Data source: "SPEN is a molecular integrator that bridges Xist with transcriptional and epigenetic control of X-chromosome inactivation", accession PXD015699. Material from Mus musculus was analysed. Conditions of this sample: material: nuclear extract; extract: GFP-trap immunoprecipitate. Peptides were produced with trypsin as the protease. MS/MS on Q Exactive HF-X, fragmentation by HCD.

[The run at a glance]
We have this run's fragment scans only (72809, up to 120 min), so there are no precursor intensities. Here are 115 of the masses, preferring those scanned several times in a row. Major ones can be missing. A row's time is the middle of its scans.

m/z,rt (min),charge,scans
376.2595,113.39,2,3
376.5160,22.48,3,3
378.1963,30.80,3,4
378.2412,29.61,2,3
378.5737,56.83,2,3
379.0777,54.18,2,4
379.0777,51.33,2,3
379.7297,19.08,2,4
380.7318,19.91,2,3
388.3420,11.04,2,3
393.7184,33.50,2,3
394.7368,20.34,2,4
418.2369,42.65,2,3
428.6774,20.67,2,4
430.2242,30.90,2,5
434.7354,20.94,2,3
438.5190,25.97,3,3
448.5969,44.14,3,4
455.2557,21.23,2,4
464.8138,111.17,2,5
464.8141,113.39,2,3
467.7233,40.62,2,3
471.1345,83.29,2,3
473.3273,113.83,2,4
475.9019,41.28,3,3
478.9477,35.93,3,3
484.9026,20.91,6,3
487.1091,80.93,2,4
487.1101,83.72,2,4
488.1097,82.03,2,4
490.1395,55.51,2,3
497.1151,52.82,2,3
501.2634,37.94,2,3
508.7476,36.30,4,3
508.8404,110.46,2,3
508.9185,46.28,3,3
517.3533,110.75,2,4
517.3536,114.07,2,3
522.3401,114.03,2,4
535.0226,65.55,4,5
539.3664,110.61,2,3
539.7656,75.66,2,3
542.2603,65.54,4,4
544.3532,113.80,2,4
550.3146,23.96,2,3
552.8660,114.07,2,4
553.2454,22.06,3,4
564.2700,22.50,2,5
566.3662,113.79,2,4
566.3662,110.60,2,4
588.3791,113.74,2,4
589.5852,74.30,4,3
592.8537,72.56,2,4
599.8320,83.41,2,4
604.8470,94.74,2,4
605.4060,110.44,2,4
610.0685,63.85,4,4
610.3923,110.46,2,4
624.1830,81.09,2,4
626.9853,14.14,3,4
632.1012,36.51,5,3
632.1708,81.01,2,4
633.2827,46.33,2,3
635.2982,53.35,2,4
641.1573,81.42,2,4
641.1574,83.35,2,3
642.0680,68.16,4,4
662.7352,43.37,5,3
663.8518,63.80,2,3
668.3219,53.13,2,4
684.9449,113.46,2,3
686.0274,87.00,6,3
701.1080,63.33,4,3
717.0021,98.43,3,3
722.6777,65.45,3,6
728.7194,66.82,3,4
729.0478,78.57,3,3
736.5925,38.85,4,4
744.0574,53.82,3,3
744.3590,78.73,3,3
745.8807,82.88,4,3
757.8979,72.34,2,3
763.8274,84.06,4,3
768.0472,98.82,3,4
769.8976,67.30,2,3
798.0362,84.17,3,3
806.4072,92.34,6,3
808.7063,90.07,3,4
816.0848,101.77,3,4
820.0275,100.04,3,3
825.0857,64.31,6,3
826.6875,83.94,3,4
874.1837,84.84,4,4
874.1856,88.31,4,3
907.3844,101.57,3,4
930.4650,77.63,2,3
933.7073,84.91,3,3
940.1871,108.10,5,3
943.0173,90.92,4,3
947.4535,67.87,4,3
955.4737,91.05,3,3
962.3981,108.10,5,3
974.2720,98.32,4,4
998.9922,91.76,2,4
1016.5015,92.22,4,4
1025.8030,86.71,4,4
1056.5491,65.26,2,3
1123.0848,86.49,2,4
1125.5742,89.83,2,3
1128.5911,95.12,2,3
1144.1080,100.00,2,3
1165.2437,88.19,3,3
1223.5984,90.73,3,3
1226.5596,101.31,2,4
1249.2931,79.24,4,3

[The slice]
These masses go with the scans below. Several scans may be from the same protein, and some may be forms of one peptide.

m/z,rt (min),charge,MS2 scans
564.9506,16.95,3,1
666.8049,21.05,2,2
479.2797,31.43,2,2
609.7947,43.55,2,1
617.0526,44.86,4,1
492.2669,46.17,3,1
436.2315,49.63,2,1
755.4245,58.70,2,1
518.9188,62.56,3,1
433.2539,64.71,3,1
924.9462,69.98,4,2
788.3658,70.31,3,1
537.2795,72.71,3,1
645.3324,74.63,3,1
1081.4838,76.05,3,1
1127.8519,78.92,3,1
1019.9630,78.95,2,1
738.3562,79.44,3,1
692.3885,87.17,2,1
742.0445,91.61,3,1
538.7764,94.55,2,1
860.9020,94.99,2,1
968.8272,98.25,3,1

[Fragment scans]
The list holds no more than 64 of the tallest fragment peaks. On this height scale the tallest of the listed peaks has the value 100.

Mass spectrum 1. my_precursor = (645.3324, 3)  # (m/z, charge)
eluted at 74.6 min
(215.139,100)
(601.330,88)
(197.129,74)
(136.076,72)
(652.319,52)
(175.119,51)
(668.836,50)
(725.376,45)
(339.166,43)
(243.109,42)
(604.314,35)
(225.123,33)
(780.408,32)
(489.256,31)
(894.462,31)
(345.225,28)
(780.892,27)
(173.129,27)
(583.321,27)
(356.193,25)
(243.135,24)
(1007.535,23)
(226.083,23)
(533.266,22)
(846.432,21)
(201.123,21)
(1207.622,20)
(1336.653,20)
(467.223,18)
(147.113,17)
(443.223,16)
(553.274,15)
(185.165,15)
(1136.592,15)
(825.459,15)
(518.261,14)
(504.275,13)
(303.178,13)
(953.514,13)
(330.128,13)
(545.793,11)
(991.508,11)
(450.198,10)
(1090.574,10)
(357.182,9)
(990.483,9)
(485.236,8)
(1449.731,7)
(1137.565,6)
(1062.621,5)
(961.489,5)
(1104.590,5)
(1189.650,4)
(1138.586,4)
Identified fragments:
ion	m/z
imm Y	136.076
y1	175.119
a2	215.139
b2-H2O	225.123
internal NQ	243.109
b2	243.135
y2	303.178
internal EAE	330.128
b3-H2O	339.166
internal LNQ	356.193
b3	357.182
b4-H2O	467.223
b4	485.236
y3	489.256
y7(2+)	504.275
y9(2+)	604.314
y4	652.319
y10(2+)	668.836
y11(2+)	725.376
y5	780.408
y12-NH3(2+)	780.892
y13(2+)	846.432
y6	894.462
y7	1007.535
y8	1136.592
y9	1207.622
y10	1336.653
y11	1449.731
Candidate sequences:
1) ELNQIEAELNKYWQR [0.99]

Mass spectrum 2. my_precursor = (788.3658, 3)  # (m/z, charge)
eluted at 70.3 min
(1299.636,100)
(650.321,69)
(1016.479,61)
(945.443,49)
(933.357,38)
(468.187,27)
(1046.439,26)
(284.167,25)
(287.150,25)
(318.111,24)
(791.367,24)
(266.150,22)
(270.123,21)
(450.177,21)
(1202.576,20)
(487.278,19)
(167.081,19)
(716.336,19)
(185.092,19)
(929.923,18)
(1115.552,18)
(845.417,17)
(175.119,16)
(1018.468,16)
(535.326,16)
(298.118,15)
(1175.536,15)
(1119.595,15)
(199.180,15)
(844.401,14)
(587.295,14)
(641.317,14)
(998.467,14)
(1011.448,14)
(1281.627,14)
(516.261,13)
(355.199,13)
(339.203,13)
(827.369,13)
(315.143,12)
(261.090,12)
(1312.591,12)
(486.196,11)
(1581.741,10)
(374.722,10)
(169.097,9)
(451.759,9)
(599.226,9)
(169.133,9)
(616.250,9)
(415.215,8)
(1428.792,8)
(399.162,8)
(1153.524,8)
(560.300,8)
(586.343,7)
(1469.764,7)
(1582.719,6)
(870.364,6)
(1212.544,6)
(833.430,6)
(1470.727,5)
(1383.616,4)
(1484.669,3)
Identified fragments:
ion	m/z
internal PS-H2O	167.081
internal PS	185.092
internal ME	261.090
y2	284.167
a2	287.150
b2-NH3	298.118
b2	315.143
internal MEG	318.111
internal GLPS	355.199
b3-NH3	399.162
y3	415.215
b4-NH3	486.196
y4	516.261
y5	587.295
b5-H2O	616.250
y12-H2O(2+)	641.317
y12(2+)	650.321
y6	716.336
y15-NH3(2+)	791.367
y7-NH3	827.369
y7	844.401
b8-H2O	933.357
y8	945.443
y9-H2O	998.467
y9	1016.479
b9-H2O	1046.439
y10	1115.552
y11	1202.576
y12-H2O	1281.627
y12	1299.636
y14	1469.764
y15-NH3	1581.741
Candidate sequences:
1) QWTSMMEGLPSVATQEATMHK [0.99]

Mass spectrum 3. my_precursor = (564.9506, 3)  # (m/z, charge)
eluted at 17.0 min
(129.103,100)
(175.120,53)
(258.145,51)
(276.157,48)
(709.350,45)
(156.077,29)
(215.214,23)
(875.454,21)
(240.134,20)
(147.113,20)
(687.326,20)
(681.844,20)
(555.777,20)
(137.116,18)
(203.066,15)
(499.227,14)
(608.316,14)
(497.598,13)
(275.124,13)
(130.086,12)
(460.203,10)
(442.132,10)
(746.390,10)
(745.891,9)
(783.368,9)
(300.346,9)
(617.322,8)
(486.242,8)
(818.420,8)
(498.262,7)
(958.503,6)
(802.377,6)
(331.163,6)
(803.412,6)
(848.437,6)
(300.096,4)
Identified fragments:
ion	m/z
y1-H2O	129.103
y1-NH3	130.086
y1	147.113
b2	203.066
y2-H2O	258.145
y2	276.157
b3	331.163
b4	460.203
y13(3+)	497.598
y11-H2O(2+)	608.316
y11(2+)	617.322
y12(2+)	681.844
b13(2+)	709.350
y13(2+)	745.891
y13(2+) M+1	746.390
y14(2+)	803.412
y8	875.454
Candidate sequences:
1) SDKETEKGASRIDEK [0.99]

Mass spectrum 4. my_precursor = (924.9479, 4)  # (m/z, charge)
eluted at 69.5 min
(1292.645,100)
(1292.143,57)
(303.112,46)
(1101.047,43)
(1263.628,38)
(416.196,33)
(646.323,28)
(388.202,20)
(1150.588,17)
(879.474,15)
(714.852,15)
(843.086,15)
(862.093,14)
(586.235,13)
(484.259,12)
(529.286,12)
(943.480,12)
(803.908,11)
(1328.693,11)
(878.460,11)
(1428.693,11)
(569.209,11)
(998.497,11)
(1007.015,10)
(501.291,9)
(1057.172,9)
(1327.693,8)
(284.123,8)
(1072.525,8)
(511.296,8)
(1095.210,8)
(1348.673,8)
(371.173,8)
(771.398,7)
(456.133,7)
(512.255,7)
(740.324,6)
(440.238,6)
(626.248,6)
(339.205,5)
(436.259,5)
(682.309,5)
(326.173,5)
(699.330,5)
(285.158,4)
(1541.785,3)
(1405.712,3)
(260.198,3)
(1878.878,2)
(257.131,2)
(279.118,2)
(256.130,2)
Identified fragments:
ion	m/z
y2	260.198
internal GPE	284.123
internal NLG	285.158
b3	303.112
internal PEV	326.173
a4	388.202
b4	416.196
y8(2+)	440.238
y5	511.296
b5-NH3	512.255
b5	529.286
y12(2+)	646.323
y13(2+)	714.852
y14(2+)	771.398
y16(2+)	878.460
y8	879.474
y18-NH3(2+)	998.497
y18(2+)	1007.015
y19(2+)	1072.525
y20(2+)	1101.047
y21(2+)	1150.588
y23(2+)	1263.628
y24(2+)	1292.143
y24(2+) M+1	1292.645
y25(2+)	1348.673
y26(2+)	1405.712
y13	1428.693
y14	1541.785
Candidate sequences:
1) GMNLLGGDENLGPEVGMQETLLHPGEEPRDGGHLK [0.99]

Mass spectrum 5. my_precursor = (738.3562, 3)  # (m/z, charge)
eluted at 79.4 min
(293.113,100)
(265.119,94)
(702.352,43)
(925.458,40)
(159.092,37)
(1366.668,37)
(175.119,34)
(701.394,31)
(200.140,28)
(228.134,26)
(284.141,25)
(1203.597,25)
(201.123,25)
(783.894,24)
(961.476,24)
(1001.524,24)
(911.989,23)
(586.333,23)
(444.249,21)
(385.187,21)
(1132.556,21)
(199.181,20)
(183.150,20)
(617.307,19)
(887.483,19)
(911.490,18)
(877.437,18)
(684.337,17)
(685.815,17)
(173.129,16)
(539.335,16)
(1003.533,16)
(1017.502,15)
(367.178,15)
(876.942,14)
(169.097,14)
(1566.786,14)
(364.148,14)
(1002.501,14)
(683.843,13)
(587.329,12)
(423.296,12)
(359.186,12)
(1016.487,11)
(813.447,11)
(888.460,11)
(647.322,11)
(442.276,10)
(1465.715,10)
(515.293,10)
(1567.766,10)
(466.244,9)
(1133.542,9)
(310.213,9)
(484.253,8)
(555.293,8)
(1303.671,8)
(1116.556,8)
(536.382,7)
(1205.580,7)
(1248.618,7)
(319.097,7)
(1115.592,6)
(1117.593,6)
Identified fragments:
ion	m/z
imm W	159.092
internal AP	169.097
internal TV-CO	173.129
internal TV	201.123
a2	265.119
internal PW	284.141
b2	293.113
y3	359.186
b3	364.148
internal PWT-H2O	367.178
internal PWT	385.187
internal PWTV	484.253
y4	515.293
y15(3+)	617.307
internal PWTVY	647.322
y11(2+)	683.843
y6	701.394
y13(2+)	783.894
y14(2+)	876.942
y14(2+) M+1	877.437
y7	887.483
y15(2+)	925.458
y8	1001.524
y17-H2O(2+)	1016.487
y9	1132.556
y10	1203.597
y11	1366.668
y12	1465.715
y13	1566.786
Candidate sequences:
1) YEAPWTVYAMNWSVRPDK [0.99]

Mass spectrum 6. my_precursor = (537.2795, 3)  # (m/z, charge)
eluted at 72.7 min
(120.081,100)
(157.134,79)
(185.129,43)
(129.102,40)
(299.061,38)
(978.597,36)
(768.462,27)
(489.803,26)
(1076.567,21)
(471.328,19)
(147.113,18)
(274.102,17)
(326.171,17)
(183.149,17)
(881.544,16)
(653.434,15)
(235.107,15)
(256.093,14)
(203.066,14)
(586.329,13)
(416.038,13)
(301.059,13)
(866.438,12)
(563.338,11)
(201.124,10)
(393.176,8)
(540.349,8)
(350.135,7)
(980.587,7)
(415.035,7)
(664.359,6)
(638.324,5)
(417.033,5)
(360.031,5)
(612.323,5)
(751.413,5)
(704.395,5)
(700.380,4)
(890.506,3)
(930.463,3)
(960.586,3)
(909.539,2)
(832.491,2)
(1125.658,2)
Identified fragments:
ion	m/z
imm F	120.081
y1-H2O	129.102
y1	147.113
a2	157.134
b2	185.129
internal SD	203.066
internal ASD-H2O	256.093
internal ASD	274.102
internal PLD	326.171
internal SDF	350.135
y4	471.328
y9-H3PO4(2+)	489.803
y5-H3PO4	540.349
y10-H3PO4(2+)	563.338
y10(2+)	612.323
y5	638.324
y6-H3PO4	653.434
y12-H3PO4(2+)	664.359
y6	751.413
y7-H3PO4	768.462
y7	866.438
y8-H3PO4	881.544
y9-H3PO4	978.597
y9	1076.567
y10-H3PO4	1125.658
Candidate sequences:
1) LASDFPLDLS[Phospho]PVKK [0.99]

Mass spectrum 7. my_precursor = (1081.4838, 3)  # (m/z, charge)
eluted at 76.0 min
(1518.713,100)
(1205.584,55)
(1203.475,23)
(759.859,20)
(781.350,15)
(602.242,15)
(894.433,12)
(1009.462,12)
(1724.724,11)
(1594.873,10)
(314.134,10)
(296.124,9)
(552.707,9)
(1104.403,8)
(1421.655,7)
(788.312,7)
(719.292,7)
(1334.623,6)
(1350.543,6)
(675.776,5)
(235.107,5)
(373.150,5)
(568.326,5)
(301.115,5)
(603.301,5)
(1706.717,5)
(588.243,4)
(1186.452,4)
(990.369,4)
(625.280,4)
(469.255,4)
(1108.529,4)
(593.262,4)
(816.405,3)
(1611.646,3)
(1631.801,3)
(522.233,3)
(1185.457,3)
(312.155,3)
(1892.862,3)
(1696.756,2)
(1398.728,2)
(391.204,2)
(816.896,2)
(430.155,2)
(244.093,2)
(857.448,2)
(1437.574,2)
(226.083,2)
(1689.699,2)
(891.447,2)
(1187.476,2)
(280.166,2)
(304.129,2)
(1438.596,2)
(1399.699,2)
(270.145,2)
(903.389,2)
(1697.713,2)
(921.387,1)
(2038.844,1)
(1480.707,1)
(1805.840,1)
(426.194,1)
Identified fragments:
ion	m/z
internal FS	235.107
internal PSE-H2O	296.124
b3	301.115
internal PVD	312.155
internal PSE	314.134
b4	430.155
y4	522.233
b10(2+)	552.707
b11(2+)	602.242
internal PSEPVD	625.280
b12(2+)	675.776
b13(2+)	719.292
y14(2+)	759.859
y7	781.350
y15(2+)	816.405
y8	894.433
b9	990.369
y9	1009.462
b10	1104.403
y10	1108.529
b11-H2O	1185.457
b11-NH3	1186.452
b11	1203.475
y11	1205.584
y12	1334.623
b12	1350.543
y13	1421.655
b13	1437.574
y14	1518.713
b15	1611.646
y15	1631.801
b16-H2O	1706.717
b16	1724.724
Candidate sequences:
1) NGEESKDDDNVFSSSLPSEPVDISTAMSER [0.98]

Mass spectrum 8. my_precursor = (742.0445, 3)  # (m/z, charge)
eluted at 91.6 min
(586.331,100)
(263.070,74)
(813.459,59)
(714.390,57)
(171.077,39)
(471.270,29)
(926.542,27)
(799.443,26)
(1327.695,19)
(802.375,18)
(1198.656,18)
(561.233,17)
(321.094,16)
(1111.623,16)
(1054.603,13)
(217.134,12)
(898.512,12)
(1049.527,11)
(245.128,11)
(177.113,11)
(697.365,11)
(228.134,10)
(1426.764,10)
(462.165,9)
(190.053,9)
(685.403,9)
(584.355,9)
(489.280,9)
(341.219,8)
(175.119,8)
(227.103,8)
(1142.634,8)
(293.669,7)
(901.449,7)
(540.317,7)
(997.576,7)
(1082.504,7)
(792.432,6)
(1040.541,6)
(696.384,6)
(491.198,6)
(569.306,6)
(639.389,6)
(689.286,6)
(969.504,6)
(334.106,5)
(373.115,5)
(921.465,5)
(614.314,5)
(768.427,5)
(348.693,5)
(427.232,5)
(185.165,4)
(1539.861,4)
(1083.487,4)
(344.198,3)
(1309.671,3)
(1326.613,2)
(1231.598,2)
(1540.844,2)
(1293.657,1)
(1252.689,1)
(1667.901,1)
Identified fragments:
ion	m/z
y1	175.119
y4	471.270
y5	584.355
y6	685.403
y7	799.443
y8	898.512
b9	1082.504
y10	1142.634
b11	1326.613
Candidate sequences:
1) YGVQNFFPEPFVNTLPQAR [0.90]

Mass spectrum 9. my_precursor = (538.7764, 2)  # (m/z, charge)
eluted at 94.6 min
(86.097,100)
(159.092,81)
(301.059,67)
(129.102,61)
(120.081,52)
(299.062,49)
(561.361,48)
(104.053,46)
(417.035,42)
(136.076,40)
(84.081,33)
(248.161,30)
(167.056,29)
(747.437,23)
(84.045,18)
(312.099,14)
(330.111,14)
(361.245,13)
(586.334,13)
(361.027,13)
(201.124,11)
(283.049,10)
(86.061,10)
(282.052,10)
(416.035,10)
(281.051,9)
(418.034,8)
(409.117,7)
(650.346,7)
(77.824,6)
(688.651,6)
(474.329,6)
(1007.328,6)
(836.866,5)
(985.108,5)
Identified fragments:
ion	m/z
a1	84.045
imm K-NH3	84.081
imm L/I	86.097
imm M	104.053
y1-H2O	129.102
imm W	159.092
internal SL	201.124
y2	248.161
b3-H2O	312.099
b3	330.111
y3	361.245
y4	474.329
y5	561.361
y6	747.437
Candidate sequences:
1) [Gln->pyro-Glu]-QSMWSLLTK [0.99]

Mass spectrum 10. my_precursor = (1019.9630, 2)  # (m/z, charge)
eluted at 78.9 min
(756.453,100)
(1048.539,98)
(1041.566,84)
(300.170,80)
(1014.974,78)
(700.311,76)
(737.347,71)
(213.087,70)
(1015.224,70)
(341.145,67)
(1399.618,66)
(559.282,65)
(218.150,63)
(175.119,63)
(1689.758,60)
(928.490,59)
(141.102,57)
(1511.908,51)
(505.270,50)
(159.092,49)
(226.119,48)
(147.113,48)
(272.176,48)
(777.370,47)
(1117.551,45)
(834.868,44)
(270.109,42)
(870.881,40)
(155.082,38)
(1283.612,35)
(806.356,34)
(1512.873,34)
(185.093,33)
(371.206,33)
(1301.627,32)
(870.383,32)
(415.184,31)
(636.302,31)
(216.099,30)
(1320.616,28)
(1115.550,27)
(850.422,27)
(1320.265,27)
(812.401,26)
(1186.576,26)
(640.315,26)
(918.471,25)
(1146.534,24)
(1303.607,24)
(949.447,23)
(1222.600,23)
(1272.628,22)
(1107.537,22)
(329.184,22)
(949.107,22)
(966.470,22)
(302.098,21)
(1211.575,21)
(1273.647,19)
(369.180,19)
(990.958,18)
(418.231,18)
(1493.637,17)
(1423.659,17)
Identified fragments:
ion	m/z
y1	147.113
imm W	159.092
y2	218.150
internal AGP	226.119
internal GPD	270.109
a2	272.176
b2	300.170
y3-H2O	329.184
internal AGPD	341.145
b3	371.206
y4	418.231
y5	505.270
y11-H3PO4(2+)	559.282
y6	636.302
b6	640.315
y13(2+)	700.311
b7	737.347
y15(2+)	806.356
y16(2+)	834.868
y8	850.422
y17(2+)	870.383
y17(2+) M+1	870.881
y10	1048.539
y11-H3PO4	1117.551
y13-H3PO4	1301.627
y13	1399.618
Candidate sequences:
1) LWAGPDPSS[Phospho]PTLTMSAEAK [0.98]

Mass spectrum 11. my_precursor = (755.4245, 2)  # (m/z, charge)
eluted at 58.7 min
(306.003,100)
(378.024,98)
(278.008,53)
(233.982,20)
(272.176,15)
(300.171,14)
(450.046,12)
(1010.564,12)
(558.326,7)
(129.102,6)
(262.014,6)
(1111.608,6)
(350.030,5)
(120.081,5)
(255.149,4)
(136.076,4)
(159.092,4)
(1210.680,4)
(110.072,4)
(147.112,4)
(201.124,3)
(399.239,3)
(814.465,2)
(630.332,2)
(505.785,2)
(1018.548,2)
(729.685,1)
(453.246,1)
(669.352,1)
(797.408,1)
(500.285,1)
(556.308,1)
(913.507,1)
Identified fragments:
ion	m/z
y1-H2O	129.102
y1	147.112
imm W	159.092
a2	272.176
b2	300.171
b3	399.239
b4	500.285
y9(2+)	505.785
y10(2+)	556.308
y5	558.326
y6-NH3	669.352
y7-NH3	797.408
y8	913.507
y9	1010.564
y10	1111.608
y11	1210.680
Candidate sequences:
1) WLVTPVQQPVTNK [0.99]

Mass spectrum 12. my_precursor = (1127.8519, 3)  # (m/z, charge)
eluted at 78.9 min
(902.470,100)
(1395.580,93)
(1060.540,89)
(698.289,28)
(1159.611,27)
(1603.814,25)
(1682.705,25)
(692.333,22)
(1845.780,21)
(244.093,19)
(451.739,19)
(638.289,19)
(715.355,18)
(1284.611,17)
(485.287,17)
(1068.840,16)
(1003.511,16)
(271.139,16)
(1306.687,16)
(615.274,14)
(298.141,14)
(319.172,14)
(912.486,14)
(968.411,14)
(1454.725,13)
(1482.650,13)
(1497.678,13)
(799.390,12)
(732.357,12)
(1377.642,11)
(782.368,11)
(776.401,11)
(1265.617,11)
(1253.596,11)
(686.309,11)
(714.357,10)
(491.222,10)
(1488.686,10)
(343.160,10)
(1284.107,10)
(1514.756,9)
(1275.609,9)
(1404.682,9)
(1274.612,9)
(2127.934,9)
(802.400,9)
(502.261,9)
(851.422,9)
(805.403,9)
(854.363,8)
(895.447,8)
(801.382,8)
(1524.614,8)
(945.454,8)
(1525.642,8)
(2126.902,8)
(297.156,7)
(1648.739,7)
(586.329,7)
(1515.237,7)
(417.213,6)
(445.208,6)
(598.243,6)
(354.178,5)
Identified fragments:
ion	m/z
b2	244.093
internal QPA	297.156
y3	319.172
b3	343.160
y5	491.222
b6-NH3	598.243
b6	615.274
y6	638.289
b7	686.309
y13(2+)	698.289
b8-NH3	782.368
b8	799.390
y8	854.363
b9-NH3	895.447
b9	912.486
y9	968.411
y13	1395.580
y14	1524.614
y16	1682.705
y17	1845.780
y20	2126.902
Candidate sequences:
1) DQVSNAALLNTQPAIYGTEPSNENTDFGDSGR [0.99]

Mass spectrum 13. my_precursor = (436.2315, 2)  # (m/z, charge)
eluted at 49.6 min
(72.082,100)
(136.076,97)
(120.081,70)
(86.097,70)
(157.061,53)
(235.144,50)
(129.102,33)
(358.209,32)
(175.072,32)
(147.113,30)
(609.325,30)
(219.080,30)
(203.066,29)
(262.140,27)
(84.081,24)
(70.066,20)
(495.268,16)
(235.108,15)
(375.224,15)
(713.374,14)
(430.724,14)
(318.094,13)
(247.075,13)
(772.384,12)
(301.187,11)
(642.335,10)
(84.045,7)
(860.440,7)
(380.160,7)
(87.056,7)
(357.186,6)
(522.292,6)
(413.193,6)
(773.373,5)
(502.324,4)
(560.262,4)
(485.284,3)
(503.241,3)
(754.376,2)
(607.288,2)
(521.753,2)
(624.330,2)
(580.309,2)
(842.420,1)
Identified fragments:
ion	m/z
imm V	72.082
imm K-NH3	84.081
imm L/I	86.097
imm F	120.081
y1-H2O	129.102
imm Y	136.076
y1	147.113
internal SF	235.108
a2	235.144
y2	262.140
y3	375.224
y4	522.292
y5	609.325
y6-H2O	754.376
y6	772.384
Candidate sequences:
1) VYSFLDK [0.99]
Probably co-isolated: SDDMFAFHGPGK (3+, m/z 436.86): b2 203.066, y3 301.187, b3 318.094, y4 358.209, y5 495.268, y6 642.335, y7 713.374, y8 860.440

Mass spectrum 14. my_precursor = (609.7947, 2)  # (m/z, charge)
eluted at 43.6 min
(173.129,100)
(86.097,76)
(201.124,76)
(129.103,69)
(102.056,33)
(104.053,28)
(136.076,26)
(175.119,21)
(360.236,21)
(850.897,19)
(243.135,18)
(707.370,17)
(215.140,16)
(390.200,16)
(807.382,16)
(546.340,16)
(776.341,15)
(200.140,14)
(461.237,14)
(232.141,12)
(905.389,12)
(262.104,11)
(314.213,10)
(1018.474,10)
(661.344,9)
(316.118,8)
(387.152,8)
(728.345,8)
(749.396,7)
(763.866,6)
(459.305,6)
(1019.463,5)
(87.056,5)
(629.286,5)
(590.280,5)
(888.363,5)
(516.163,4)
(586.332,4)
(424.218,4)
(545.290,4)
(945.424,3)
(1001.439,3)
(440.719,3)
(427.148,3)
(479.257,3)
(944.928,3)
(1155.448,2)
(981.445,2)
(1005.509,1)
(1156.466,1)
Identified fragments:
ion	m/z
imm L/I	86.097
imm N	87.056
imm E	102.056
a2	173.129
internal AK	200.140
b2	201.124
internal LE-CO	215.140
internal LE	243.135
y2	262.104
internal DAEA	387.152
y3	390.200
y4	461.237
y5	590.280
y7	776.341
y8-NH3	888.363
y8	905.389
y9-NH3	1001.439
y9	1018.474
Candidate sequences:
1) SLLEDAEAKNE [0.99]

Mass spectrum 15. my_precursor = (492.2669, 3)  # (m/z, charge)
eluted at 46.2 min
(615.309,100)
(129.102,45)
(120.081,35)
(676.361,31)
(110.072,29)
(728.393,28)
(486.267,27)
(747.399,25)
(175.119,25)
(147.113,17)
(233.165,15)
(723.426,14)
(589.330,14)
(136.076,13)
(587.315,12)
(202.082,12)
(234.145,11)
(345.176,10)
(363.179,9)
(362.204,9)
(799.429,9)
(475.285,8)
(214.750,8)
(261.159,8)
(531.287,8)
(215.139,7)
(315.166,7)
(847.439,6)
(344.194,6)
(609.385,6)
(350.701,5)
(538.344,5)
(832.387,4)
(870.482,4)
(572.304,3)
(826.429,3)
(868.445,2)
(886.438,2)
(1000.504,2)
Identified fragments:
ion	m/z
y1-H2O	129.102
y1	147.113
internal SN	202.082
y2	234.145
internal SNL	315.166
y3-H2O	344.194
y3-NH3	345.176
y3	362.204
y4	475.285
b4	486.267
y5-NH3	572.304
a5	587.315
y5	589.330
b5	615.309
y6	676.361
b6	728.393
y7	747.399
b7	799.429
b8-H2O	868.445
b9	1000.504
Candidate sequences:
1) TRIDEIASNLQSK [0.99]

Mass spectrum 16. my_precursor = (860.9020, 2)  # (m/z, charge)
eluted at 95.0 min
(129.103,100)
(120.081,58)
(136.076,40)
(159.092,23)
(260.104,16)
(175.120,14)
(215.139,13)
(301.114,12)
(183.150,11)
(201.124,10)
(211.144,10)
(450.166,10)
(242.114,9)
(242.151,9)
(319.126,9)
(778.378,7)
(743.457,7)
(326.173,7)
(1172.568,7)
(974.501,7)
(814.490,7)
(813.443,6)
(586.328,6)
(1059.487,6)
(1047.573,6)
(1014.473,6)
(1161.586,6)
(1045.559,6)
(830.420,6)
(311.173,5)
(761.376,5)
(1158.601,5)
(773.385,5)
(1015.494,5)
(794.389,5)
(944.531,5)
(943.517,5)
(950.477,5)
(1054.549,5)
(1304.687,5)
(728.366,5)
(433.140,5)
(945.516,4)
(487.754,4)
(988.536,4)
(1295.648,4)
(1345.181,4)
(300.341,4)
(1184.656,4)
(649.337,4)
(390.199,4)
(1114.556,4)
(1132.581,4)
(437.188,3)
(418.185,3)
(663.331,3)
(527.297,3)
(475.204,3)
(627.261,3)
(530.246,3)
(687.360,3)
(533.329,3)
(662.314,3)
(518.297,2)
Identified fragments:
ion	m/z
a2	215.139
y3-H2O	301.114
y3	319.126
y4-NH3	433.140
y4	450.166
b5	530.246
b6-H2O	627.261
y6	662.314
b10	1059.487
b11	1172.568
Candidate sequences:
1) LEGTEDLSDVLVMQGD [0.90]

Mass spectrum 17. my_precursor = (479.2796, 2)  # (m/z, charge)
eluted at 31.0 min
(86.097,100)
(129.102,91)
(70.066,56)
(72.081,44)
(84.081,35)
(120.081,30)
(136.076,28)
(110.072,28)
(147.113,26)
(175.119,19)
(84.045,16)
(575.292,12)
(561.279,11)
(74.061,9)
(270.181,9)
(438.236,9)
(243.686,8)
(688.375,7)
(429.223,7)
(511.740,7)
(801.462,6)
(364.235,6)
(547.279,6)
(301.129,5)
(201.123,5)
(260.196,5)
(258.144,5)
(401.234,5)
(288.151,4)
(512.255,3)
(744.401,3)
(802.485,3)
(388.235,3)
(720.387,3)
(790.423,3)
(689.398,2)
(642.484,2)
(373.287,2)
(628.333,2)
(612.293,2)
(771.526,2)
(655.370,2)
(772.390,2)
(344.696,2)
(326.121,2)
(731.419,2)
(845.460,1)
Identified fragments:
ion	m/z
imm V	72.081
imm Q-NH3	84.045
imm K-NH3	84.081
imm L/I	86.097
imm H	110.072
a2	129.102
imm Y	136.076
y1	147.113
y2-NH3	258.144
b3	270.181
y4(2+)	288.151
internal HY	301.129
y5(2+)	344.696
internal LIH	364.235
y6(2+)	401.234
y3	438.236
y4	575.292
y5	688.375
y6	801.462
Candidate sequences:
1) GVLIHYQK [0.98]

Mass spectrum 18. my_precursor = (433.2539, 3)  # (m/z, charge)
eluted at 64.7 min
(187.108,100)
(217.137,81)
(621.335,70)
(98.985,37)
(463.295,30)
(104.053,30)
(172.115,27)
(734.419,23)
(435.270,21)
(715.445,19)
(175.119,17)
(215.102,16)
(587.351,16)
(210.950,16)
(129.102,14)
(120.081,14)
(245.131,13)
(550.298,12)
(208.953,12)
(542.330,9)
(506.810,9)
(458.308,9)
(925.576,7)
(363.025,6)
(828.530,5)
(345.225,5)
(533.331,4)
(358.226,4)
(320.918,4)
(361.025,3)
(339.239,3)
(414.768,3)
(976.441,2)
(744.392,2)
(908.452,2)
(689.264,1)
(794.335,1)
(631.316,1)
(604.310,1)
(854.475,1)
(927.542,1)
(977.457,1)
Identified fragments:
ion	m/z
y1	175.119
a2	187.108
b2	215.102
internal PLK	339.239
y3	345.225
y6(2+)	358.226
y7(2+)	414.768
y4	458.308
y8(2+)	463.295
y9(2+)	506.810
y10(2+)	542.330
y5	587.351
y6	715.445
y7	828.530
y8	925.576
Candidate sequences:
1) DVASPLKELGLR [0.99]
Probably co-isolated: MLADFLR (2+, m/z 433.23): b2 245.131, y3 435.270, y4 550.298, y5 621.335, y6 734.419

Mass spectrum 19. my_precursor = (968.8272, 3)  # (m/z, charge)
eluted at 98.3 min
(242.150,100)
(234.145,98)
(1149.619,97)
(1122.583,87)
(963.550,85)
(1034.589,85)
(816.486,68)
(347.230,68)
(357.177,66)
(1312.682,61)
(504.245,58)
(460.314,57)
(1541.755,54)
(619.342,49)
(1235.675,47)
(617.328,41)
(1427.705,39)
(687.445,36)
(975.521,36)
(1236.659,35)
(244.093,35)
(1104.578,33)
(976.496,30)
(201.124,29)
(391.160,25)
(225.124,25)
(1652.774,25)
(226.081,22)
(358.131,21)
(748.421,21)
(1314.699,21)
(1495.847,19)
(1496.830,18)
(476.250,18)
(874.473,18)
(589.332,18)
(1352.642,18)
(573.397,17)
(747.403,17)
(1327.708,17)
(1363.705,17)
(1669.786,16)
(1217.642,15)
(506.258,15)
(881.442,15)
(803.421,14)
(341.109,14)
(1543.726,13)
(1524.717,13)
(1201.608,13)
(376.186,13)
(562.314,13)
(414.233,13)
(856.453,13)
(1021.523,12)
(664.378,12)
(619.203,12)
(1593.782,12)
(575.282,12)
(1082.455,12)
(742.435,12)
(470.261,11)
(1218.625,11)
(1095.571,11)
Identified fragments:
ion	m/z
internal IS	201.124
b2-NH3	225.124
y2	234.145
b2	242.150
internal QD	244.093
y3	347.230
b3	357.177
internal DFI	376.186
internal QDF	391.160
y4	460.314
internal ENLL	470.261
a4	476.250
b4	504.245
internal KETF	506.258
y5	573.397
a5	589.332
b5	617.328
y6	687.445
y7	816.486
b7-H2O	856.453
b7	874.473
y8	963.550
b8	975.521
y9	1034.589
b9-H2O	1104.578
b9	1122.583
y10	1149.619
b10-H2O	1217.642
b10-NH3	1218.625
b10	1235.675
y11	1312.682
y12	1427.705
y13-NH3	1524.717
y13	1541.755
y14-NH3	1652.774
y14	1669.786
Candidate sequences:
1) IQDFIKETFIQNDYDAFENLLISK [0.99]

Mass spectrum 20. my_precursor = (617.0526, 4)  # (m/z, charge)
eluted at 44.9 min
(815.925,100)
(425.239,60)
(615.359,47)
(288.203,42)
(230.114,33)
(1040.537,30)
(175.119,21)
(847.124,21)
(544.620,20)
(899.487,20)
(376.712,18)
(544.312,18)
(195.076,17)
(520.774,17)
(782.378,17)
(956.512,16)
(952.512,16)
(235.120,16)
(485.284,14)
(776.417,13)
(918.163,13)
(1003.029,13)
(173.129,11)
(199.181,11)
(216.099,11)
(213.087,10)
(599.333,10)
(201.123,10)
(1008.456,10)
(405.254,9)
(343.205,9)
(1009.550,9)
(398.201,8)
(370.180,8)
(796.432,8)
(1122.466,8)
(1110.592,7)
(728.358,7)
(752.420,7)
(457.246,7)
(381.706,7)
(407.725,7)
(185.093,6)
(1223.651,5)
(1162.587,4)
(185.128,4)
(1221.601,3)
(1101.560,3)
Identified fragments:
ion	m/z
y1	175.119
y2	288.203
y6(2+)	343.205
y7(2+)	407.725
y9(2+)	520.774
y7-H2O	796.432
y9	1040.537
Candidate sequences:
1) SAFTMHVEAGHSAVPEEGPKDLR [0.60]
2) other [0.40]

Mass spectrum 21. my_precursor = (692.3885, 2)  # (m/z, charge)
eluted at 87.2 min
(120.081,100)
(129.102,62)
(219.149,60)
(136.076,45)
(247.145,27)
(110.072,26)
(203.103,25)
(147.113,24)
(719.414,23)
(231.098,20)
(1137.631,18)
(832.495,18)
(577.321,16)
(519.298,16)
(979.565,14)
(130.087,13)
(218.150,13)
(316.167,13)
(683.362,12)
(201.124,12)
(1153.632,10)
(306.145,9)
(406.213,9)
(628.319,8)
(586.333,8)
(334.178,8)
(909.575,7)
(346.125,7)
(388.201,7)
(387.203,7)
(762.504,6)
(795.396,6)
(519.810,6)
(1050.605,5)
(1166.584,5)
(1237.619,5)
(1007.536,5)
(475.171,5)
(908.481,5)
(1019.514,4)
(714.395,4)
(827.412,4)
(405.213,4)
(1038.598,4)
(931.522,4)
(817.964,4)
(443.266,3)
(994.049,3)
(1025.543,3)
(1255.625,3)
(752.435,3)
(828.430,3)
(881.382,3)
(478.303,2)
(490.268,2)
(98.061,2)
Identified fragments:
ion	m/z
imm F	120.081
y1-H2O	129.102
y1-NH3	130.087
y1	147.113
internal TV	201.124
a2	219.149
b2	247.145
internal FSA	306.145
b3-H2O	316.167
b3	334.178
b4-H2O	387.203
y3-H2O	388.201
b4	405.213
y3	406.213
y4	519.298
y6	719.414
y7	832.495
y8	979.565
y9	1050.605
y10	1137.631
Candidate sequences:
1) VFSAFITVLQMK [0.99]

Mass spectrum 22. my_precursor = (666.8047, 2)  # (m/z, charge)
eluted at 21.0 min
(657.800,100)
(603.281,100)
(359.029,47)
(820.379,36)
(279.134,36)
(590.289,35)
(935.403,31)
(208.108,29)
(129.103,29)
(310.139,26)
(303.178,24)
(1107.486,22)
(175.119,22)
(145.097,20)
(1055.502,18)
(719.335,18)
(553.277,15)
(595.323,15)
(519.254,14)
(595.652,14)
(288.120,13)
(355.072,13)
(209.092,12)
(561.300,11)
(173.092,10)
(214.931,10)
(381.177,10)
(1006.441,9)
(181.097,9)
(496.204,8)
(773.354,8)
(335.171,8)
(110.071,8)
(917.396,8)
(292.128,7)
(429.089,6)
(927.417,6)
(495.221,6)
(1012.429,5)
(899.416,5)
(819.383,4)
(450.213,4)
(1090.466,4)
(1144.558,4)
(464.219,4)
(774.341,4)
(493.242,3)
Identified fragments:
ion	m/z
internal TA-CO	145.097
internal TA	173.092
y1	175.119
b2-H2O	208.108
b2-NH3	209.092
internal TAD	288.120
y2	303.178
b3-NH3	310.139
b4-NH3	381.177
b5-H2O	495.221
b5-NH3	496.204
y4	519.254
y5	590.289
precursor-H2O(2+)	657.800
y6	719.335
y7	820.379
y8-H2O	917.396
y8	935.403
y9	1006.441
b10-H2O	1012.429
y10-NH3	1090.466
y10	1107.486
Candidate sequences:
1) QPTADTEASEQR [0.99]

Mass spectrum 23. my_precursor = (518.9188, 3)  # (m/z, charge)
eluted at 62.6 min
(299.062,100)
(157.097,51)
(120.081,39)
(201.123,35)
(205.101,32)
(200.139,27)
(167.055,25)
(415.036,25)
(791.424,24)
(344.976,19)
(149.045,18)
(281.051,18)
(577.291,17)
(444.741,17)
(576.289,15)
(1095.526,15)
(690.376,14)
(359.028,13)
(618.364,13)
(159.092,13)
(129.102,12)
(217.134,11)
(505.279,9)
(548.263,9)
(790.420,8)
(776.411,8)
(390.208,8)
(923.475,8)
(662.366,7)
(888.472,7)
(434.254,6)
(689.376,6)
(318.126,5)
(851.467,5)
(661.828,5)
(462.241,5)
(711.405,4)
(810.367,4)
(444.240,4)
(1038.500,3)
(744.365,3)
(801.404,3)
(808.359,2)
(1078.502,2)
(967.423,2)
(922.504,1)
Identified fragments:
ion	m/z
imm F	120.081
y1-H2O	129.102
a2	205.101
y3	434.254
y7(2+)	462.241
y9(2+)	548.263
y11(2+)	661.828
y5	662.366
y6	776.411
y7	923.475
y8	1038.500
y9-NH3	1078.502
y9	1095.526
Candidate sequences:
1) TMNLGDFNDIMRK [0.99]

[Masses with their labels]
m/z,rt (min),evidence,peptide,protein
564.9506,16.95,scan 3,SDKETEKGASRIDEK,Ckap5
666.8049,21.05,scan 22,QPTADTEASEQR,Nup188
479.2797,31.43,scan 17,GVLIHYQK,Znf462
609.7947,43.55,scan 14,SLLEDAEAKNE,Znf462
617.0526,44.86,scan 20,SAFTMHVEAGHSAVPEEGPKDLR (uncertain),"Znf462, if the peptide is right"
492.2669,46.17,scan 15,TRIDEIASNLQSK,Znf462
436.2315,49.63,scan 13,VYSFLDK,Nup188
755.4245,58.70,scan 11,WLVTPVQQPVTNK,Eomes
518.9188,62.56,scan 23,TMNLGDFNDIMRK,Tnrc6b
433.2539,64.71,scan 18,DVASPLKELGLR,Nup188
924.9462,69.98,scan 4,GMNLLGGDENLGPEVGMQETLLHPGEEPRDGGHLK,Son
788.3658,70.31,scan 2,QWTSMMEGLPSVATQEATMHK,Tnrc6b
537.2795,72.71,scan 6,LASDFPLDLS[Phospho]PVKK,Znf462
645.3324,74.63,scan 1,ELNQIEAELNKYWQR,Nup188
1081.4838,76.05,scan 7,NGEESKDDDNVFSSSLPSEPVDISTAMSER,Son
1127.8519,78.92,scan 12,DQVSNAALLNTQPAIYGTEPSNENTDFGDSGR,Znf462
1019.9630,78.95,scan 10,LWAGPDPSS[Phospho]PTLTMSAEAK,Znf462
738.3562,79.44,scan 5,YEAPWTVYAMNWSVRPDK,Dcaf7
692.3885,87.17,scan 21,VFSAFITVLQMK,Nup188
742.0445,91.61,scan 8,YGVQNFFPEPFVNTLPQAR,Eomes
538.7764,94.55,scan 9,[Gln->pyro-Glu]-QSMWSLLTK,Ncaph
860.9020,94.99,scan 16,LEGTEDLSDVLVMQGD,Ncaph
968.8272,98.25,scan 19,IQDFIKETFIQNDYDAFENLLISK,Nlrp4f

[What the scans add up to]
- Scans 1, 13, 18, 21 and 22: 5 peptides of Nucleoporin NUP188 (Nup188, Q6ZQH8). These scans cover residues 28-42, 66-77, 464-470, 1206-1217 and 1544-1555 of its 1759 residues.
- Scans 2 and 23: 2 peptides of Trinucleotide repeat-containing gene 6B protein (Tnrc6b, Q8BKI2). These scans cover residues 1131-1143 and 1375-1395 of its 1810 residues.
- Scans 4 and 7: 2 peptides of Protein SON (Son, Q9QX47). These scans cover residues 1515-1549 and 2219-2248 of its 2444 residues.
- Scans 6, 10, 12, 14, 15 and 17: 6 peptides of Zinc finger protein 462 (Znf462, B1AWL2). These scans cover residues 672-685, 687-699, 802-833, 1197-1204, 1338-1356 and 2485-2495 of its 2495 residues. Scan 20 may belong here too.
- Scans 8 and 11: 2 peptides of Eomesodermin homolog (Eomes, O54839). These scans cover residues 491-509 and 539-551 of its 707 residues.
- Scans 9 and 16: 2 peptides of Condensin complex subunit 2 (Ncaph, Q8C156). These scans cover residues 639-647 and 716-731 of its 731 residues.